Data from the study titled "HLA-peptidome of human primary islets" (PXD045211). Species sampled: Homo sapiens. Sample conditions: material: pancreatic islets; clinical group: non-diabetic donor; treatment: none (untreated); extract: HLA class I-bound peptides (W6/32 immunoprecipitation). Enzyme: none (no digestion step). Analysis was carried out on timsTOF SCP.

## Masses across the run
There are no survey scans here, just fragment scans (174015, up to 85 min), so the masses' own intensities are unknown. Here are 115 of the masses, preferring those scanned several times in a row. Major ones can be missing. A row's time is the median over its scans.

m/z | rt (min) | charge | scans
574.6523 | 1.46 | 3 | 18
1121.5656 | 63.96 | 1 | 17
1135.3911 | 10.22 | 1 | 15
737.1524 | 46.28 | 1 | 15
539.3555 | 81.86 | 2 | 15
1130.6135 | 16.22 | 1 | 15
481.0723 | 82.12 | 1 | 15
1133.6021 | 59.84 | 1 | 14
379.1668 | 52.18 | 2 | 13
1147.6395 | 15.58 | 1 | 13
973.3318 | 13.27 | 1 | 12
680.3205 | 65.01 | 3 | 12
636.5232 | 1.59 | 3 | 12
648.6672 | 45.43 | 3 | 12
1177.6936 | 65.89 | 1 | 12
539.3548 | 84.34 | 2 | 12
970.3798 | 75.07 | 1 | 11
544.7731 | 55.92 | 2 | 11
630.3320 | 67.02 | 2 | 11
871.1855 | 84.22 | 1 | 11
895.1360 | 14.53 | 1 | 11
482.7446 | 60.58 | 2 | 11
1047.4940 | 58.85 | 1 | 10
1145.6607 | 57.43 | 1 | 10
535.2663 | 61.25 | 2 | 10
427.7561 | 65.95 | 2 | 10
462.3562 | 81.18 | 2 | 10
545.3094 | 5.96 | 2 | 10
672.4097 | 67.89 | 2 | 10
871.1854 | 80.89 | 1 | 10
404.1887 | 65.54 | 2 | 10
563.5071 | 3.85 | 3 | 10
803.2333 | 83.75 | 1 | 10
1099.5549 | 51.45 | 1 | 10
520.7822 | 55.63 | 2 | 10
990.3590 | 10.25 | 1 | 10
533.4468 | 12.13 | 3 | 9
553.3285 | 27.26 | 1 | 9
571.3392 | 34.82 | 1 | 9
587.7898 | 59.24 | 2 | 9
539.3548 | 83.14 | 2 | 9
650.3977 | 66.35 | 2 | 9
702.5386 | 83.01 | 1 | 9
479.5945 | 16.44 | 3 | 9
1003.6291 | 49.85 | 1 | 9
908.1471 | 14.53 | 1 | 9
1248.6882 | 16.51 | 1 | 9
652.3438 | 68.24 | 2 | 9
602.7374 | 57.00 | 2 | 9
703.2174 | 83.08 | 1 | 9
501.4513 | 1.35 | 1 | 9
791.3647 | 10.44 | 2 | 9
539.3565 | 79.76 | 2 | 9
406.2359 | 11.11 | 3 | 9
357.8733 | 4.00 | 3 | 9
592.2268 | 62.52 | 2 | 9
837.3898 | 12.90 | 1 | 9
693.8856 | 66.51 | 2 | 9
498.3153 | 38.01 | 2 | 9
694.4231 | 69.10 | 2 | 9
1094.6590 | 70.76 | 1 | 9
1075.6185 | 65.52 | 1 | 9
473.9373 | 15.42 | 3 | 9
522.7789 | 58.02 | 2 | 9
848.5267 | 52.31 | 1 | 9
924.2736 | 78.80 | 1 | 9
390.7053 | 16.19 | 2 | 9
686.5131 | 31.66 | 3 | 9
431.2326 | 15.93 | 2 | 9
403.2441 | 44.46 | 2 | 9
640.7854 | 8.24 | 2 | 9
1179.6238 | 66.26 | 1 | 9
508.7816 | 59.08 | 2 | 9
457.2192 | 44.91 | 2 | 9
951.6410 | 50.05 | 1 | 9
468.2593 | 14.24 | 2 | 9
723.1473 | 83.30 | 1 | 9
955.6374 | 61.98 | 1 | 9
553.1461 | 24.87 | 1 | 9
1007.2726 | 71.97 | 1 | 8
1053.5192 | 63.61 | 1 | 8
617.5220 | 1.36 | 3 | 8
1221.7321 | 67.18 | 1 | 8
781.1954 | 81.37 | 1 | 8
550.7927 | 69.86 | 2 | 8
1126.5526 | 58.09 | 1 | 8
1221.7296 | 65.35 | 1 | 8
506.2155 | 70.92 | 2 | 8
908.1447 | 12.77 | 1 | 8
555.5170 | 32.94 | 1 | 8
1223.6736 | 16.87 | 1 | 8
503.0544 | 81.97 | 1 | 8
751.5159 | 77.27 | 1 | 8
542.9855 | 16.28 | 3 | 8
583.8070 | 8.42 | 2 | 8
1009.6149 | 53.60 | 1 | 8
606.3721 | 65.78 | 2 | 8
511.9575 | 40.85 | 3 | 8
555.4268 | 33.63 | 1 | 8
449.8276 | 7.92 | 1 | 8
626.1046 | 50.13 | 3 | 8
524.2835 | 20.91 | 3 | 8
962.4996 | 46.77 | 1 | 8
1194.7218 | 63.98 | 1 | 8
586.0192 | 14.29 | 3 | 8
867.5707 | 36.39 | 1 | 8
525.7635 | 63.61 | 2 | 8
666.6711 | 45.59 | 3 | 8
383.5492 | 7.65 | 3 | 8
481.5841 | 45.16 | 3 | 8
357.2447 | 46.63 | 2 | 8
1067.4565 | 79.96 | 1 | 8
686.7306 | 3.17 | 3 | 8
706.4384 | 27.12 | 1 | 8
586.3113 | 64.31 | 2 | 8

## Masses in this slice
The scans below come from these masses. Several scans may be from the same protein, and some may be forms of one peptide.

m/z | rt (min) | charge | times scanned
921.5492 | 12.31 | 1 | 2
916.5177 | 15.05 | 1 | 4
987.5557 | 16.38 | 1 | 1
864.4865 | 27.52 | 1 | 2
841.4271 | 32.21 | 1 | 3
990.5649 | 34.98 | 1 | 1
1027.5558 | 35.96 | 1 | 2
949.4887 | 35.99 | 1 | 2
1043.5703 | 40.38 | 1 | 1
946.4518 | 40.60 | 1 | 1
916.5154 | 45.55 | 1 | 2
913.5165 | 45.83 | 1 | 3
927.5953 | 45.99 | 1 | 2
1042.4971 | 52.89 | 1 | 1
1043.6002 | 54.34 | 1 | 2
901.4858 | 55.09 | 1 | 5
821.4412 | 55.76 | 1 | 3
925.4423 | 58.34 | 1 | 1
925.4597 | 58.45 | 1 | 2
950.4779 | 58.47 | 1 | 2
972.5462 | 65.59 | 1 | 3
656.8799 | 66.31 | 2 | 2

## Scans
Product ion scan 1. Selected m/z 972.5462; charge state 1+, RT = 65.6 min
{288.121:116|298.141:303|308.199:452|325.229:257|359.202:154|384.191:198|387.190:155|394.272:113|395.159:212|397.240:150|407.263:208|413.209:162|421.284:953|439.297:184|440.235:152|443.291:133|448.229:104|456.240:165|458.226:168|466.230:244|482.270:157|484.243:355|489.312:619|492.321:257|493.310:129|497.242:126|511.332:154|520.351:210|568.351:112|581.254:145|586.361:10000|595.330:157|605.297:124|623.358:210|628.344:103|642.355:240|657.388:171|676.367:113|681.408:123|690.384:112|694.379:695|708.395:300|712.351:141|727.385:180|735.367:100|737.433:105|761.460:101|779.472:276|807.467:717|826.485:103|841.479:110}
Interpretation: VSEAPPLLF [0.99]
Protein: WASH complex subunit 2A (WASHC2A, Q641Q2) (or a close relative)
Ions assigned:
* 288.12 = int. SEA
* 298.14 = int. EAP
* 308.20 = int. PPL
* 387.19 = b4
* 421.28 = int. PPLL
* 466.23 = b5-H2O
* 484.24 = b5
* 489.31 = y4
* 586.36 = y5
* 657.39 = y6
* 676.37 = b7-H2O
* 694.38 = b7
* 779.47 = a8
* 807.47 = b8

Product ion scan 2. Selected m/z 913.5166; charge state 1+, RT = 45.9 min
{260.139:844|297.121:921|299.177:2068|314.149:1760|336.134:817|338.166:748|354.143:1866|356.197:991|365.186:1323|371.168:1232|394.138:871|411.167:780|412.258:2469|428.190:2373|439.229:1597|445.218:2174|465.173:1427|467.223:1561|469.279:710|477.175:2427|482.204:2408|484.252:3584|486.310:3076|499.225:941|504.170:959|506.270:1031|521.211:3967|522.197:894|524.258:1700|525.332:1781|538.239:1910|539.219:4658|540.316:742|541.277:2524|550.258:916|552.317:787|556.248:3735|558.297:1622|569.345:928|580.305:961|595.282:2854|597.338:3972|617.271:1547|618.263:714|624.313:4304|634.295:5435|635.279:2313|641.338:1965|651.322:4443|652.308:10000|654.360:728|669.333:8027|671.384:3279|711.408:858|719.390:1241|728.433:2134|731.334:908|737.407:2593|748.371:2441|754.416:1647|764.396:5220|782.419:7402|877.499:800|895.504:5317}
Interpretation: GQGQGQLLI [0.99]
Protein: Nucleoporin NUP188 (NUP188, Q5SRE5)
Ions assigned:
* 299.18 = int. GQL
* 314.15 = int. QGQ
* 354.14 = b4-NH3
* 371.17 = b4
* 411.17 = b5-NH3
* 412.26 = int. GQLL
* 428.19 = b5
* 538.24 = b6-H2O
* 539.22 = b6-NH3
* 556.25 = b6
* 641.34 = a7
* 651.32 = b7-H2O
* 652.31 = b7-NH3
* 669.33 = b7
* 711.41 = y7-NH3
* 728.43 = y7
* 754.42 = a8
* 782.42 = b8
* 895.50 = p-H2O

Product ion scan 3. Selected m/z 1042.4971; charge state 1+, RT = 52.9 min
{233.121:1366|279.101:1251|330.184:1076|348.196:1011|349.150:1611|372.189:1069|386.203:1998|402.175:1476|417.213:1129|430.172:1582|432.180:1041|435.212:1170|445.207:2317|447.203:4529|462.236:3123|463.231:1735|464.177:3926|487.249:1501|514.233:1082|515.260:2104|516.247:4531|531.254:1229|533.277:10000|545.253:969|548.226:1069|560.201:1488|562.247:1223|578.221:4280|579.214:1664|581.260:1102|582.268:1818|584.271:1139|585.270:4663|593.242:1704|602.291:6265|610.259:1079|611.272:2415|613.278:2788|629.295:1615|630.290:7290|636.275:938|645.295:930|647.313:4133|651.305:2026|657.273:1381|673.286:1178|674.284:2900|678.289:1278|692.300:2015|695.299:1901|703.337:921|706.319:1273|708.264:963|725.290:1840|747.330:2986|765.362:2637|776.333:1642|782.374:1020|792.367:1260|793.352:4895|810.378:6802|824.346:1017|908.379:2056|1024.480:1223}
Interpretation: SLFNANYDV [0.99]
Protein: LRP chaperone MESD (MESD, Q14696)
Ions assigned:
* 233.12 = y2
* 279.10 = int. YD
* 348.20 = b3
* 349.15 = int. ANY
* 445.21 = b4-NH3
* 447.20 = int. FNAN
* 462.24 = b4
* 463.23 = b4 iso1
* 464.18 = int. ANYD
* 515.26 = b5-H2O
* 516.25 = b5-NH3
* 533.28 = b5
* 581.26 = y5
* 629.30 = b6-H2O
* 630.29 = b6-NH3
* 647.31 = b6
* 678.29 = y6-NH3
* 695.30 = y6
* 792.37 = b7-H2O
* 793.35 = b7-NH3
* 810.38 = b7
* 824.35 = y7-H2O
* 908.38 = b8-NH3
* 1024.48 = p-H2O

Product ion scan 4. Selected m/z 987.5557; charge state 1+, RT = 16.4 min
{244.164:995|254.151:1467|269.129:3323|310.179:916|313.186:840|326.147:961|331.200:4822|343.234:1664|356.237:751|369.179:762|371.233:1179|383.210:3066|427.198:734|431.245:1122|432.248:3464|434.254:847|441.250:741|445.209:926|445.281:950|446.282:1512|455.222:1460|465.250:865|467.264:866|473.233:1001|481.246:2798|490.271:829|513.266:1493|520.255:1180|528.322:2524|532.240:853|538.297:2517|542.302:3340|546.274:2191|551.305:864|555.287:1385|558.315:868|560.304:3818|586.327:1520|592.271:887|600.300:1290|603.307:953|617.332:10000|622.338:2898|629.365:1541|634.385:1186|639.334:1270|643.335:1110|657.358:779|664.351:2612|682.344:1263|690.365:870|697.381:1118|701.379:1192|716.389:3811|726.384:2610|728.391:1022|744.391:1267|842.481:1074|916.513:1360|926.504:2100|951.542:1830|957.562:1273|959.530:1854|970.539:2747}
Interpretation: ASLVGQTSPK [0.99]
Protein: Nucleolar protein 58 (NOP58, Q9Y2X3)
Ions assigned:
* 244.16 = y2
* 313.19 = y3-H2O
* 331.20 = y3
* 343.23 = a4
* 371.23 = b4
* 432.25 = y4
* 538.30 = b6-H2O
* 542.30 = y5-H2O
* 560.30 = y5
* 600.30 = y6-NH3
* 617.33 = y6
* 629.37 = a7
* 639.33 = b7-H2O
* 657.36 = b7
* 716.39 = y7
* 726.38 = b8-H2O
* 744.39 = b8
* 916.51 = y9
* 970.54 = p-NH3

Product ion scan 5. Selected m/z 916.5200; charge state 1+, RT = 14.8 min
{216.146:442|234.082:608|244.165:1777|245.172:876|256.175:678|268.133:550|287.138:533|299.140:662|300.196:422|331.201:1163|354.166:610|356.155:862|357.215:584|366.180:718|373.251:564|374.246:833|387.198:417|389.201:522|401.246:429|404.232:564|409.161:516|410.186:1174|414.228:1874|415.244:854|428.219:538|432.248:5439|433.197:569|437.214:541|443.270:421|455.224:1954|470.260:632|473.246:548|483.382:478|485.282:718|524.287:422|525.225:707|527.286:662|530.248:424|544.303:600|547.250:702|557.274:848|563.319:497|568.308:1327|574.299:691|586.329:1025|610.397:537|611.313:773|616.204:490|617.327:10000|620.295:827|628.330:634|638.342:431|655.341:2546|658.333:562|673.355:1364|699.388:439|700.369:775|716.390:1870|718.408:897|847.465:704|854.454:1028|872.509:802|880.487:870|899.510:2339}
Against scan 4, this peptide measures about 71.04 Da lighter. The peaks in common include that scan's y2, y3, y4, y6 and y7. Moved by the same mass: scan 4's b4 to 300.20 (b3 here), b7 to 586.33 (b6 here), b8 to 673.36 (b7 here).
Interpretation: SLVGQTSPK [0.99]
Protein: Nucleolar protein 58 (NOP58, Q9Y2X3)
Ions assigned:
* 244.17 = y2
* 287.14 = int. GQT
* 300.20 = b3
* 331.20 = y3
* 357.22 = b4
* 414.23 = y4-H2O
* 432.25 = y4
* 485.28 = b5
* 568.31 = b6-H2O
* 586.33 = b6
* 617.33 = y6
* 655.34 = b7-H2O
* 673.36 = b7
* 699.39 = y7-NH3
* 716.39 = y7
* 899.51 = p-NH3

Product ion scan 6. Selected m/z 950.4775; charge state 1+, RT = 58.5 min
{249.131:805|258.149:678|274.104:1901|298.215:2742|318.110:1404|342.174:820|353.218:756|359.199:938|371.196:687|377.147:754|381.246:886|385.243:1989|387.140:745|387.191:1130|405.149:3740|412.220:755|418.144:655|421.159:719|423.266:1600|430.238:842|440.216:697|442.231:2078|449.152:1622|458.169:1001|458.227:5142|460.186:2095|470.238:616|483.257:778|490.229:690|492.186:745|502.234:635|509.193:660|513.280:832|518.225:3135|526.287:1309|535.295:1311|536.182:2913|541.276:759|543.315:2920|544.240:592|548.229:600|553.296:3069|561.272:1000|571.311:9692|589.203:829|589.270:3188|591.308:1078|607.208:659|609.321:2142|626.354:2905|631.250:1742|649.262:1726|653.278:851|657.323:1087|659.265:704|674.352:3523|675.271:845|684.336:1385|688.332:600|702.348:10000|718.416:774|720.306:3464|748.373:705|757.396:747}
Interpretation: ALLSGEMMV [0.65] or ALISDAMVM [0.30]
The evidence is split between these peptides.
Protein: ATP-dependent RNA helicase DDX19A (DDX19A, Q9NUU7) (or a close relative), if the peptide is right
Ions assigned for the leading candidate:
* 249.13 = y2
* 258.15 = int. LSG
* 274.10 = int. SGE
* 298.22 = b3
* 318.11 = int. GEM
* 385.24 = b4
* 387.19 = int. LSGE
* 405.15 = int. SGEM
* 449.15 = int. GEMM
* 509.19 = y4
* 543.32 = a6
* 548.23 = y5-H2O
* 553.30 = b6-H2O
* 571.31 = b6
* 653.28 = y6
* 674.35 = a7
* 684.34 = b7-H2O
* 702.35 = b7

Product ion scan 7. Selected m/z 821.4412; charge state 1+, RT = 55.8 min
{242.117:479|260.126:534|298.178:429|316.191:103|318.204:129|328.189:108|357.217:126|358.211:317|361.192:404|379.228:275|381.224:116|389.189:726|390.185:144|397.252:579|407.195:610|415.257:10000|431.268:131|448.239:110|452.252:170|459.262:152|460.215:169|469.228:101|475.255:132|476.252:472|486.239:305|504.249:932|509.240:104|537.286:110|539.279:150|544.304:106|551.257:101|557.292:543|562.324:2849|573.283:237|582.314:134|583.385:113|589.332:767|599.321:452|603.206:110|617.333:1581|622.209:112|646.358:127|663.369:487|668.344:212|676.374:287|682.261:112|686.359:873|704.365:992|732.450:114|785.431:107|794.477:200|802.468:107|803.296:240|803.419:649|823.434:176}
Interpretation: SATFPLSV [0.99]
Protein: Probable ATP-dependent RNA helicase DDX6 (DDX6, P26196)
Ions assigned:
* 260.13 = b3
* 298.18 = int. PLS
* 318.20 = y3
* 358.21 = int. FPL
* 397.25 = y4-H2O
* 407.20 = b4
* 415.26 = y4
* 459.26 = int. TFPL
* 476.25 = a5
* 486.24 = b5-H2O
* 504.25 = b5
* 562.32 = y5
* 589.33 = a6
* 599.32 = b6-H2O
* 617.33 = b6
* 663.37 = y6
* 676.37 = a7
* 686.36 = b7-H2O
* 704.37 = b7

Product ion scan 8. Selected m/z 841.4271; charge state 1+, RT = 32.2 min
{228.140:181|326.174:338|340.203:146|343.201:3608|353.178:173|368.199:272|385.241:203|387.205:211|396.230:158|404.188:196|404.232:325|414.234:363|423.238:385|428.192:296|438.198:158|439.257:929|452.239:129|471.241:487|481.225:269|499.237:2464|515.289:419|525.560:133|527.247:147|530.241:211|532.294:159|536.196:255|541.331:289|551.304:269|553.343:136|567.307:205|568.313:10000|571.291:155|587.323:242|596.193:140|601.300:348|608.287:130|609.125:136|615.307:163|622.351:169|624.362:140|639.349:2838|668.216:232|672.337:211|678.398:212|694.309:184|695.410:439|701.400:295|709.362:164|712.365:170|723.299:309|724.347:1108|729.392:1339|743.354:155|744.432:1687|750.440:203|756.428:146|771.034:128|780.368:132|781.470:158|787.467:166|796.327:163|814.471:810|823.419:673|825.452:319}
Interpretation: AMAPGAPQV [0.99]
Protein: Basement membrane-specific heparan sulfate proteoglycan core protein (HSPG2, P98160)
Ions assigned:
* 343.20 = y3
* 396.23 = y4-H2O
* 414.23 = y4
* 428.19 = b5
* 471.24 = a6
* 481.23 = b6-H2O
* 499.24 = b6
* 568.31 = y6
* 639.35 = y7
* 724.35 = b8
* 823.42 = p-H2O

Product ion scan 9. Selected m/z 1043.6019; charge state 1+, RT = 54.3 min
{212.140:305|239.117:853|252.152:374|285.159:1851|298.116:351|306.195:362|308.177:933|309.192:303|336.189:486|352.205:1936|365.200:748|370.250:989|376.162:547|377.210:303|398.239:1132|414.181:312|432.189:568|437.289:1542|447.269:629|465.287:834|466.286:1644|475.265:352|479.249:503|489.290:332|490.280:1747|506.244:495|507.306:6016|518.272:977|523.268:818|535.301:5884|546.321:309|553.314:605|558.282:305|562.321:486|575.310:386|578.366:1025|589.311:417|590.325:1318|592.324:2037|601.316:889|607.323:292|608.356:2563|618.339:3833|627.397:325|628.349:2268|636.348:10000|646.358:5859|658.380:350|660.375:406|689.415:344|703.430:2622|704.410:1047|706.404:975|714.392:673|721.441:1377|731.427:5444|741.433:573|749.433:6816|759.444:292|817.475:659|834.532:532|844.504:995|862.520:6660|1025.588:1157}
Interpretation: GLNLHTLLY [0.99]
Protein: Basement membrane-specific heparan sulfate proteoglycan core protein (HSPG2, P98160)
Ions assigned:
* 239.12 = int. HT
* 285.16 = b3
* 352.21 = int. LHT
* 365.20 = int. NLH
* 370.25 = a4
* 398.24 = b4
* 465.29 = int. LHTL
* 507.31 = a5
* 518.27 = b5-NH3
* 535.30 = b5
* 608.36 = a6
* 618.34 = b6-H2O
* 628.35 = y5-H2O
* 636.35 = b6
* 646.36 = y5
* 721.44 = a7
* 731.43 = b7-H2O
* 741.43 = y6-H2O
* 749.43 = b7
* 759.44 = y6
* 834.53 = a8
* 844.50 = b8-H2O
* 862.52 = b8
* 1025.59 = p-H2O

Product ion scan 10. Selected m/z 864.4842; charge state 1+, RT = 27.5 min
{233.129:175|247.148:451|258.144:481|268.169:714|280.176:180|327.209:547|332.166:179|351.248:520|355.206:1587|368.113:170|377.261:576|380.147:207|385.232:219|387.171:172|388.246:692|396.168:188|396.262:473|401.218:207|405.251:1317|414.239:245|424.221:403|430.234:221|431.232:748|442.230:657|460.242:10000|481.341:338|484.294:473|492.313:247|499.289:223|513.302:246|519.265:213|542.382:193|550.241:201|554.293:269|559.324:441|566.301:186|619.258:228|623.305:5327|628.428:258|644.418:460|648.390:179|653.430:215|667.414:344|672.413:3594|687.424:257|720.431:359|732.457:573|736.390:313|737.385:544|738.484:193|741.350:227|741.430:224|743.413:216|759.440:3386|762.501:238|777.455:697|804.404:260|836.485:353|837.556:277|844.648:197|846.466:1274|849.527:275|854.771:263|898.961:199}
Interpretation: KLYPGLSS [0.99]
Protein: SH3 domain-containing YSC84-like protein 1 (SH3YL1, Q96HL8)
Ions assigned:
* 258.14 = int. GLS
* 268.17 = int. PGL
* 405.25 = b3
* 431.23 = int. LYPG
* 442.23 = y5-H2O
* 460.24 = y5
* 484.29 = b4-H2O
* 559.32 = b5
* 623.31 = y6
* 644.42 = a6
* 672.41 = b6
* 736.39 = y7
* 741.43 = b7-H2O
* 759.44 = b7

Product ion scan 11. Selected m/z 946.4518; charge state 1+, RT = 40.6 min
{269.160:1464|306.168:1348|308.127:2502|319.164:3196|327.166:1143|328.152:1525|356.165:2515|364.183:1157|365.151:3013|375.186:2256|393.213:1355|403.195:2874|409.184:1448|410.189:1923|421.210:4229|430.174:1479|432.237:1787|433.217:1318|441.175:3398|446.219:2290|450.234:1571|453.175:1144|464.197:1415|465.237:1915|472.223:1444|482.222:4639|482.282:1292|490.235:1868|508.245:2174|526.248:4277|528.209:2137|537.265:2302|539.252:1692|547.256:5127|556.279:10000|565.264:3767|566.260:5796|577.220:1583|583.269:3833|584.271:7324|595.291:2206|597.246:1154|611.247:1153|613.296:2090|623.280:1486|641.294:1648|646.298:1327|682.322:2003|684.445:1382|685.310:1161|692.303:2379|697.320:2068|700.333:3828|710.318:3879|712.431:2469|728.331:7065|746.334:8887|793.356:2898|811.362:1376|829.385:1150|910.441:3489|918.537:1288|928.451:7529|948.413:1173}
Interpretation: SLYGYGSTV [0.99]
Protein: Mesoderm induction early response protein 1 (MIER1, Q8N108)
Ions assigned:
* 306.17 = y3
* 308.13 = int. YGS
* 364.18 = b3
* 365.15 = int. GYGS
* 393.21 = a4
* 403.20 = b4-H2O
* 421.21 = b4
* 441.18 = int. YGYG
* 508.25 = y5-H2O
* 526.25 = y5
* 556.28 = a5
* 565.26 = y6-H2O
* 566.26 = b5-H2O
* 583.27 = y6
* 584.27 = b5
* 613.30 = a6
* 623.28 = b6-H2O
* 641.29 = b6
* 700.33 = a7
* 710.32 = b7-H2O
* 728.33 = b7
* 746.33 = y7
* 811.36 = b8-H2O
* 829.39 = b8
* 928.45 = p-H2O

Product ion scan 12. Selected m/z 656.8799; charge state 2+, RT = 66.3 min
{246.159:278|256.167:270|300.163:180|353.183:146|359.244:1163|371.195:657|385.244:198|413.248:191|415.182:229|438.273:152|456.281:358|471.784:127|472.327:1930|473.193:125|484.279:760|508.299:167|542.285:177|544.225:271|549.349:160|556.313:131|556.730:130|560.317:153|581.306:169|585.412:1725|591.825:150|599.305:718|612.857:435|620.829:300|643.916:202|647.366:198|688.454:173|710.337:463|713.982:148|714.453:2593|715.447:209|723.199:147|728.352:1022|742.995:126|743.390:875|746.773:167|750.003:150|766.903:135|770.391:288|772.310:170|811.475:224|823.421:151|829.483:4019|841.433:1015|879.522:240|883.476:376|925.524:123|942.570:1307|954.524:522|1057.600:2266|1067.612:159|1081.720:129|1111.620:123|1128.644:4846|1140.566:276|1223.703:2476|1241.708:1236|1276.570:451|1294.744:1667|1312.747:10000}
Interpretation: ALADLDELLIRA [0.99]
Protein: Basement membrane-specific heparan sulfate proteoglycan core protein (HSPG2, P98160)
Ions assigned:
* 246.16 = y2
* 256.17 = b3
* 353.18 = b4-H2O
* 359.24 = y3
* 371.20 = b4
* 413.25 = int. LADL
* 415.18 = int. ADLD
* 456.28 = a5
* 471.78 = y8++
* 472.33 = y4
* 473.19 = int. DLDE
* 484.28 = b5
* 556.31 = y10-NH3++
* 581.31 = b6-H2O
* 585.41 = y5
* 599.31 = b6
* 612.86 = y11-NH3++
* 710.34 = b7-H2O
* 714.45 = y6
* 715.45 = y6 iso1
* 728.35 = b7
* 811.48 = y7-H2O
* 823.42 = b8-H2O
* 829.48 = y7
* 841.43 = b8
* 925.52 = y8-NH3
* 942.57 = y8
* 954.52 = b9
* 1057.60 = y9
* 1067.61 = b10
* 1111.62 = y10-NH3
* 1128.64 = y10
* 1223.70 = b11
* 1241.71 = y11
* 1312.75 = p

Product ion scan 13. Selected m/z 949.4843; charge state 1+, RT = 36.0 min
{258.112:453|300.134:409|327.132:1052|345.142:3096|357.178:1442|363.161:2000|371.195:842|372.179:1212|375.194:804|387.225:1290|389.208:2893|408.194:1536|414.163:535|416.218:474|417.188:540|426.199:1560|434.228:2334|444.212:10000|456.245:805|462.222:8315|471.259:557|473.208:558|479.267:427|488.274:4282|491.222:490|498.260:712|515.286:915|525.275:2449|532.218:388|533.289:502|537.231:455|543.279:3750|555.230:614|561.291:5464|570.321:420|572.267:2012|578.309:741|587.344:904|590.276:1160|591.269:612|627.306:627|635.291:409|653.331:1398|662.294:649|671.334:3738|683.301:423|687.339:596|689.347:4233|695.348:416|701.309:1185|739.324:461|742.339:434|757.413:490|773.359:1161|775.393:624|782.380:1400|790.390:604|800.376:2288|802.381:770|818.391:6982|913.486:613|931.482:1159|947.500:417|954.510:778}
Interpretation: SSSTVVQEI [0.99]
Protein: Inhibitor of growth protein 3 (ING3, Q9NXR8)
Ions assigned:
* 258.11 = int. QE
* 345.14 = b4-H2O
* 357.18 = int. VQE
* 363.16 = b4
* 371.20 = y3-H2O
* 375.19 = int. SSTV
* 387.23 = int. STVV
* 389.21 = y3
* 434.23 = a5
* 444.21 = b5-H2O
* 456.25 = int. VVQE
* 462.22 = b5
* 488.27 = y4
* 533.29 = a6
* 543.28 = b6-H2O
* 561.29 = b6
* 570.32 = y5-NH3
* 587.34 = y5
* 671.33 = b7-H2O
* 689.35 = b7
* 757.41 = y7-H2O
* 790.39 = a8
* 800.38 = b8-H2O
* 818.39 = b8
* 931.48 = p-H2O

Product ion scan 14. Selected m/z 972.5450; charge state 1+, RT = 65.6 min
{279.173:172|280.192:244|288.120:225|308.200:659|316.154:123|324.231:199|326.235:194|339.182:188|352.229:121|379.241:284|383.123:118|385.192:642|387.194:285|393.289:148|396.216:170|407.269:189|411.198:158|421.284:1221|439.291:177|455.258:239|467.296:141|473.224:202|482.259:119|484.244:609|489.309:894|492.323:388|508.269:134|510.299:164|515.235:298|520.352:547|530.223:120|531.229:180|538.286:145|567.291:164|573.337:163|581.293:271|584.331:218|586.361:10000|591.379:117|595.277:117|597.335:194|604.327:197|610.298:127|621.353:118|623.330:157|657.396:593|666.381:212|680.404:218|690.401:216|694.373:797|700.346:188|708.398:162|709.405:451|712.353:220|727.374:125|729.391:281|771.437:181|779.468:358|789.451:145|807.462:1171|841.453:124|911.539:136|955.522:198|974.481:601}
Same precursor as scan 1 and at about the same time. Recurring here: scan 1's b4, b5, b7, b8, y4, y5 and y6.
Interpretation: VSEAPPLLF [0.99]
Protein: WASH complex subunit 2A (WASHC2A, Q641Q2) (or a close relative)
Ions assigned:
* 279.17 = y2
* 288.12 = int. SEA
* 308.20 = int. PPL
* 316.15 = b3
* 324.23 = int. PLL
* 379.24 = int. APPL
* 387.19 = b4
* 421.28 = int. PPLL
* 484.24 = b5
* 489.31 = y4
* 581.29 = b6
* 586.36 = y5
* 657.40 = y6
* 666.38 = a7
* 694.37 = b7
* 779.47 = a8
* 789.45 = b8-H2O
* 807.46 = b8
* 955.52 = p-NH3

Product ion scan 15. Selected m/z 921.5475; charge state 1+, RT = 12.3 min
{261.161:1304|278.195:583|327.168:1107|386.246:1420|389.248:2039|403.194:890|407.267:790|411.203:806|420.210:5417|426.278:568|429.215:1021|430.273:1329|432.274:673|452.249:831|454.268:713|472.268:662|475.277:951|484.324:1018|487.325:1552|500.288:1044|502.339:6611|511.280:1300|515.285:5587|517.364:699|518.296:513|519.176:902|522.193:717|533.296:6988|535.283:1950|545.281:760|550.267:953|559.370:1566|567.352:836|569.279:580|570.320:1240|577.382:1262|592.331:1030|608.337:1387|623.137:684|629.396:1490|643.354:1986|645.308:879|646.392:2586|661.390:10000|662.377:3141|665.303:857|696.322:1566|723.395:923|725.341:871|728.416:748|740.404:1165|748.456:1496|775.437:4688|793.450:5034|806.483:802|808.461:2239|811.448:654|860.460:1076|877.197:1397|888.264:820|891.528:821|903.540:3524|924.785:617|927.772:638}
Interpretation: IFKLGSEK [0.98]
Protein: STE20-like serine/threonine-protein kinase (SLK, Q9H2G2)
Ions assigned:
* 261.16 = b2
* 386.25 = int. KLGS
* 420.21 = y4
* 484.32 = b4-H2O
* 502.34 = b4
* 515.29 = y5-H2O
* 533.30 = y5
* 559.37 = b5
* 646.39 = b6
* 661.39 = y6
* 775.44 = b7
* 808.46 = y7
* 903.54 = p-H2O

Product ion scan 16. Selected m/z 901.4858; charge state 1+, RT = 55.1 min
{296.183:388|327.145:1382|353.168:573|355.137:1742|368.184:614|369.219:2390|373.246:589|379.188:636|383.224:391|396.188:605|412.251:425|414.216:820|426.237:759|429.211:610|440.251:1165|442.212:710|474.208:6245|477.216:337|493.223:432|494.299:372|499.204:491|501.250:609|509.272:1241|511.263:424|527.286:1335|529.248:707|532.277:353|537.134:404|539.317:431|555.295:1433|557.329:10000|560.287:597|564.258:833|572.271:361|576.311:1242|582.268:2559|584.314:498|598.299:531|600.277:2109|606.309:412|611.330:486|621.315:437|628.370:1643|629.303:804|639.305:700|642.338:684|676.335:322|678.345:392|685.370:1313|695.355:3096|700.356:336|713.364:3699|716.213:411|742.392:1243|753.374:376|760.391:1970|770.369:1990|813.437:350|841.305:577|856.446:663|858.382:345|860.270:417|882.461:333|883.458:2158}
Interpretation: WSAPSAIGI [0.95]
Protein: SH3 domain-containing YSC84-like protein 1 (SH3YL1, Q96HL8)
Ions assigned:
* 369.22 = int. PSAI
* 373.25 = y4
* 414.22 = a4
* 426.24 = int. PSAIG
* 442.21 = b4
* 501.25 = a5
* 529.25 = b5
* 539.32 = y6-H2O
* 557.33 = y6
* 582.27 = b6-H2O
* 600.28 = b6
* 628.37 = y7
* 685.37 = a7
* 695.36 = b7-H2O
* 713.36 = b7
* 742.39 = a8
* 770.37 = b8
* 883.46 = p-H2O

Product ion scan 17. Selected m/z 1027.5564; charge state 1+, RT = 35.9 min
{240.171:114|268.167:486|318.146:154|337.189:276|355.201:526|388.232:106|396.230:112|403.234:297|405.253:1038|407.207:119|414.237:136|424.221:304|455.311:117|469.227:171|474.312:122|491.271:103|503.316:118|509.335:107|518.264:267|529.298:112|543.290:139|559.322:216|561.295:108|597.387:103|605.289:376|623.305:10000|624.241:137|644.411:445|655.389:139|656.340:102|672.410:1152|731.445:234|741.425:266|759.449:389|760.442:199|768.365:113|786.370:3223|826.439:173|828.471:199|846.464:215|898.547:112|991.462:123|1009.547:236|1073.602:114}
Compared with scan 10, the neutral mass is about 163.07 Da heavier. The peaks in common include scan 10's b3, b5, b6 and b7. Shifted by that mass: that scan's y5 to 623.31 (y6 here), y6 to 786.37 (y7 here).
Interpretation: KLYPGLSSY [0.99]
Protein: SH3 domain-containing YSC84-like protein 1 (SH3YL1, Q96HL8)
Ions assigned:
* 268.17 = int. PGL
* 318.15 = int. YPG
* 355.20 = int. PGLS
* 405.25 = b3
* 469.23 = y4
* 559.32 = b5
* 605.29 = y6-H2O
* 623.31 = y6
* 644.41 = a6
* 655.39 = b6-NH3
* 672.41 = b6
* 731.45 = a7
* 741.43 = b7-H2O
* 759.45 = b7
* 760.44 = b7 iso1
* 768.37 = y7-H2O
* 786.37 = y7
* 828.47 = b8-H2O
* 846.46 = b8
* 1009.55 = p-H2O

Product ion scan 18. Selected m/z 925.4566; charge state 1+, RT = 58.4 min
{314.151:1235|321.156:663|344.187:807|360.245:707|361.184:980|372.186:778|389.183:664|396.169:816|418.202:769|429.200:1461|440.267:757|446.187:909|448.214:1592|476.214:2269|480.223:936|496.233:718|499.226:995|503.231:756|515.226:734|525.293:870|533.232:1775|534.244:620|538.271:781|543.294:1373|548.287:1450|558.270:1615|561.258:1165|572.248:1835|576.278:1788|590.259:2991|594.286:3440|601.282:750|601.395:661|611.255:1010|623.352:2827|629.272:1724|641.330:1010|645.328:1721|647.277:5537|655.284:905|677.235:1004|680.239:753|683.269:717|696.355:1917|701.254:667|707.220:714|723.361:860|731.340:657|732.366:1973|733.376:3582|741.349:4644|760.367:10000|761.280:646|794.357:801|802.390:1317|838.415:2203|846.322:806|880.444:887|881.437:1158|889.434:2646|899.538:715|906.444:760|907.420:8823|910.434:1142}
Interpretation: SPFGSGGGLF [0.99]
Protein: WASH complex subunit 2A (WASHC2A, Q641Q2) (or a close relative)
Ions assigned:
* 361.18 = a4
* 389.18 = b4
* 448.21 = a5
* 476.21 = b5
* 503.23 = int. PFGSGG
* 515.23 = b6-H2O
* 533.23 = b6
* 534.24 = b6 iso1
* 572.25 = b7-H2O
* 576.28 = y7-H2O
* 590.26 = b7
* 594.29 = y7
* 629.27 = b8-H2O
* 647.28 = b8
* 723.36 = y8-H2O
* 732.37 = a9
* 741.35 = y8
* 760.37 = b9
* 838.42 = y9
* 907.42 = p-H2O

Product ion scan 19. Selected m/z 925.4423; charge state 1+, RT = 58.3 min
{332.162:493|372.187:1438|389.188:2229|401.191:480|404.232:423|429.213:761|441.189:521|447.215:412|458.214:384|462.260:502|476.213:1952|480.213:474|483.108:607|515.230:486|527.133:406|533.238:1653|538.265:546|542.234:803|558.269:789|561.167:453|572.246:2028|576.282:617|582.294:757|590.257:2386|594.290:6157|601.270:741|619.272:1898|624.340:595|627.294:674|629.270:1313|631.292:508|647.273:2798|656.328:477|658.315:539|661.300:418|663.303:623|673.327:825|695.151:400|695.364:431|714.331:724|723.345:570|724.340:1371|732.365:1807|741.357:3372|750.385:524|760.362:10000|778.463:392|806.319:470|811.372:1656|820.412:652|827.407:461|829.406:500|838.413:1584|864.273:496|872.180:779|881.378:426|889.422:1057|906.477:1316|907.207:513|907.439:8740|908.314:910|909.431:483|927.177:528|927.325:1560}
Same precursor as scan 18 and at about the same time. Shared peaks include scan 18's b5, b6, b7, b8, b9, y7, y8 and y9.
Interpretation: SPFGSGGGLF [0.99]
Protein: WASH complex subunit 2A (WASHC2A, Q641Q2) (or a close relative)
Ions assigned:
* 332.16 = b3
* 389.19 = b4
* 476.21 = b5
* 515.23 = b6-H2O
* 533.24 = b6
* 572.25 = b7-H2O
* 576.28 = y7-H2O
* 590.26 = b7
* 594.29 = y7
* 629.27 = b8-H2O
* 647.27 = b8
* 723.35 = y8-H2O
* 732.37 = a9
* 741.36 = y8
* 760.36 = b9
* 820.41 = y9-H2O
* 838.41 = y9
* 907.44 = p-H2O

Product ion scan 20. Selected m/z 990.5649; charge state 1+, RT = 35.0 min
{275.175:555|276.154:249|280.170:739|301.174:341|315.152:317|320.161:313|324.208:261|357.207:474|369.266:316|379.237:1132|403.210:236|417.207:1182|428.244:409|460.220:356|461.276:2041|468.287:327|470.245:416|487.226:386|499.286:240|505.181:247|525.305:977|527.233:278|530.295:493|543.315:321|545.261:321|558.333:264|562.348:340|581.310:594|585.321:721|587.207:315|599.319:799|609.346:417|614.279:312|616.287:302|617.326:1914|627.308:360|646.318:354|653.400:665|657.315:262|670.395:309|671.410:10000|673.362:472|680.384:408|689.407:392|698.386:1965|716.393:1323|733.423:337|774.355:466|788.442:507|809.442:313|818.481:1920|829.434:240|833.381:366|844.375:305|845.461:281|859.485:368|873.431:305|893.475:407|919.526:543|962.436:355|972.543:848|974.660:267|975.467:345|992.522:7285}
Interpretation: ATFPLSVQK [0.99]
Protein: Probable ATP-dependent RNA helicase DDX6 (DDX6, P26196)
Ions assigned:
* 275.18 = y2
* 320.16 = b3
* 417.21 = b4
* 428.24 = int. LSVQ
* 461.28 = y4
* 525.31 = int. PLSVQ
* 530.30 = b5
* 599.32 = b6-H2O
* 617.33 = b6
* 653.40 = y6-H2O
* 671.41 = y6
* 698.39 = b7-H2O
* 716.39 = b7
* 818.48 = y7
* 919.53 = y8
* 972.54 = p-H2O

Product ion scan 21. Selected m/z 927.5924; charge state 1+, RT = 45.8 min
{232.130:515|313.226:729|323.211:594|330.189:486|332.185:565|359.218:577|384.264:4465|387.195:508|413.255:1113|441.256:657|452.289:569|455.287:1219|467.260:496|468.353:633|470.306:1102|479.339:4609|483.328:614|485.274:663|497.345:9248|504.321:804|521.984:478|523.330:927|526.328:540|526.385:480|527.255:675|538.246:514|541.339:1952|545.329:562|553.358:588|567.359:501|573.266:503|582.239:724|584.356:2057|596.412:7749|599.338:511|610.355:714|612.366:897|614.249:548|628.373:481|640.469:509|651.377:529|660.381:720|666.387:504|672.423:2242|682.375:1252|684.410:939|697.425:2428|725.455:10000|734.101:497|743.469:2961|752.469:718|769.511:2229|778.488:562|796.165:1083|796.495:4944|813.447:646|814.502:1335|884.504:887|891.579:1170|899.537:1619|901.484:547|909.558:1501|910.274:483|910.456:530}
Interpretation: ALAKLVEAI [0.99]
Protein: Large ribosomal subunit protein eL8 (RPL7A, P62424)
Ions assigned:
* 313.23 = int. LAK
* 332.19 = y3
* 384.26 = b4
* 479.34 = b5-H2O
* 497.35 = b5
* 526.33 = y5-H2O
* 596.41 = b6
* 672.42 = y6
* 725.46 = b7
* 743.47 = y7
* 778.49 = b8-H2O
* 796.50 = b8

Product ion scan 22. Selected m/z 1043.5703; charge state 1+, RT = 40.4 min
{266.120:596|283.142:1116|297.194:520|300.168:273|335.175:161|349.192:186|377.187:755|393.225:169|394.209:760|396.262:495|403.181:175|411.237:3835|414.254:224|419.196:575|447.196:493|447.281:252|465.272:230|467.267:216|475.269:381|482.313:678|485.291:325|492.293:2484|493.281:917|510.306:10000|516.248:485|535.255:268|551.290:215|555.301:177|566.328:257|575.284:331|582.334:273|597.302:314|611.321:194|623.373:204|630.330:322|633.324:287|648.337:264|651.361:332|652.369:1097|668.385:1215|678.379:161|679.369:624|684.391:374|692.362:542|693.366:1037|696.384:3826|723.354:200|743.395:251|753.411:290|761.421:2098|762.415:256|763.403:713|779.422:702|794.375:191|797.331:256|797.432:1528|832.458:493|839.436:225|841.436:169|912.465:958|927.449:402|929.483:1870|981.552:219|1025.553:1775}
Interpretation: NPAKVWTDL [0.99]
Protein: Nucleoporin NUP188 (NUP188, Q5SRE5)
Ions assigned:
* 283.14 = b3
* 297.19 = int. PAK
* 393.23 = b4-H2O
* 394.21 = b4-NH3
* 396.26 = int. PAKV
* 411.24 = b4
* 414.25 = int. KVW
* 482.31 = a5
* 485.29 = int. AKVW
* 492.29 = b5-H2O
* 493.28 = b5-NH3
* 510.31 = b5
* 516.25 = y4-H2O
* 582.33 = int. PAKVW
* 633.32 = y5
* 668.39 = a6
* 678.38 = b6-H2O
* 679.37 = b6-NH3
* 696.38 = b6
* 761.42 = y6
* 762.42 = y6 iso1
* 779.42 = b7-H2O
* 797.43 = b7
* 832.46 = y7
* 912.47 = b8
* 1025.55 = p-H2O

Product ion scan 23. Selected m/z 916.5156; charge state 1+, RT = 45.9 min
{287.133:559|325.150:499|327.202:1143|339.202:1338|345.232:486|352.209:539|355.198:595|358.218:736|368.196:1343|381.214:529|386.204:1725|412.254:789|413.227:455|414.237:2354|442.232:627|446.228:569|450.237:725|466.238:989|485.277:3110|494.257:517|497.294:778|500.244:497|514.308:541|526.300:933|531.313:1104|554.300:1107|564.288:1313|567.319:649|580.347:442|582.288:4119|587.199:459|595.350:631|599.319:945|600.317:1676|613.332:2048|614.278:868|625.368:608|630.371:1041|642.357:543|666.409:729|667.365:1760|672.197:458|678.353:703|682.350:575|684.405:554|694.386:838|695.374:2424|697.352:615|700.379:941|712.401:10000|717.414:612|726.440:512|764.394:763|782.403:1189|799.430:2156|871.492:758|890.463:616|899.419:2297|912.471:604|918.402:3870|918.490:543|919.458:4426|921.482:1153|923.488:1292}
Interpretation: AQSVVNLSV [0.99]
Protein: Basement membrane-specific heparan sulfate proteoglycan core protein (HSPG2, P98160)
Ions assigned:
* 287.13 = b3
* 327.20 = int. VNL
* 368.20 = b4-H2O
* 386.20 = b4
* 414.24 = y4-H2O
* 485.28 = b5
* 531.31 = y5
* 582.29 = b6-NH3
* 599.32 = b6
* 630.37 = y6
* 684.41 = a7
* 694.39 = b7-H2O
* 695.37 = b7-NH3
* 700.38 = y7-NH3
* 712.40 = b7
* 717.41 = y7
* 782.40 = b8-NH3
* 799.43 = b8

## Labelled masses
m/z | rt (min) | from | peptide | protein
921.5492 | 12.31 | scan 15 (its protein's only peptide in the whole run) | IFKLGSEK | SLK (rests on one peptide)
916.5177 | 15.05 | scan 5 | SLVGQTSPK | NOP58
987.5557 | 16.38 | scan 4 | ASLVGQTSPK | NOP58
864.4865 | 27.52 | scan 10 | KLYPGLSS | SH3YL1
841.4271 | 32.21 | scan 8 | AMAPGAPQV | HSPG2
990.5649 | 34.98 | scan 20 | ATFPLSVQK | DDX6
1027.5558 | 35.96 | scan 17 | KLYPGLSSY | SH3YL1
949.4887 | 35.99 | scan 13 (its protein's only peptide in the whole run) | SSSTVVQEI | ING3 (rests on one peptide)
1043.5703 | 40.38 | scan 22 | NPAKVWTDL | NUP188
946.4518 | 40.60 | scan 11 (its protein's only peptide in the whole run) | SLYGYGSTV | MIER1 (rests on one peptide)
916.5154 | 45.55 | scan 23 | AQSVVNLSV | HSPG2
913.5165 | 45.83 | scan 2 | GQGQGQLLI | NUP188
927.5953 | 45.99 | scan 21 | ALAKLVEAI | RPL7A
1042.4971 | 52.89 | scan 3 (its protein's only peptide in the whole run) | SLFNANYDV | MESD (rests on one peptide)
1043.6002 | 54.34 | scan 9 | GLNLHTLLY | HSPG2
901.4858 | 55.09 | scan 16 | WSAPSAIGI | SH3YL1
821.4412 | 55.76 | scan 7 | SATFPLSV | DDX6
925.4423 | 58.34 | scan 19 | SPFGSGGGLF | WASHC2A (or a close relative)
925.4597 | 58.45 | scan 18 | SPFGSGGGLF | WASHC2A (or a close relative)
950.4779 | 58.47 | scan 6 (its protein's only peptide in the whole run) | ALLSGEMMV (uncertain) | DDX19A (or a close relative), if the peptide is right (rests on one peptide)
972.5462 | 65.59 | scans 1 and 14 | VSEAPPLLF | WASHC2A (or a close relative)
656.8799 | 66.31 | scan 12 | ALADLDELLIRA | HSPG2

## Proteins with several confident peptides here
- Scans 1, 14, 18 and 19: 2 peptides of WASH complex subunit 2A (WASHC2A, Q641Q2). These scans cover residues 352-361 and 719-727 of its 1341 residues. Each could also come from a close relative.
- Scans 2 and 22: 2 peptides of Nucleoporin NUP188 (NUP188, Q5SRE5). These scans cover residues 625-633 and 803-811 of its 1749 residues.
- Scans 4 and 5: 2 peptides of Nucleolar protein 58 (NOP58, Q9Y2X3). These scans cover residues 344-353 of its 529 residues.
- Scans 7 and 20: 2 peptides of Probable ATP-dependent RNA helicase DDX6 (DDX6, P26196). These scans cover residues 277-286 of its 483 residues.
- Scans 8, 9, 12 and 23: 4 peptides of Basement membrane-specific heparan sulfate proteoglycan core protein (HSPG2, P98160). These scans cover residues 1484-1495, 3100-3108, 3206-3214 and 4045-4053 of its 4391 residues.
- Scans 10, 16 and 17: 3 peptides of SH3 domain-containing YSC84-like protein 1 (SH3YL1, Q96HL8). These scans cover residues 77-85 and 267-275 of its 342 residues.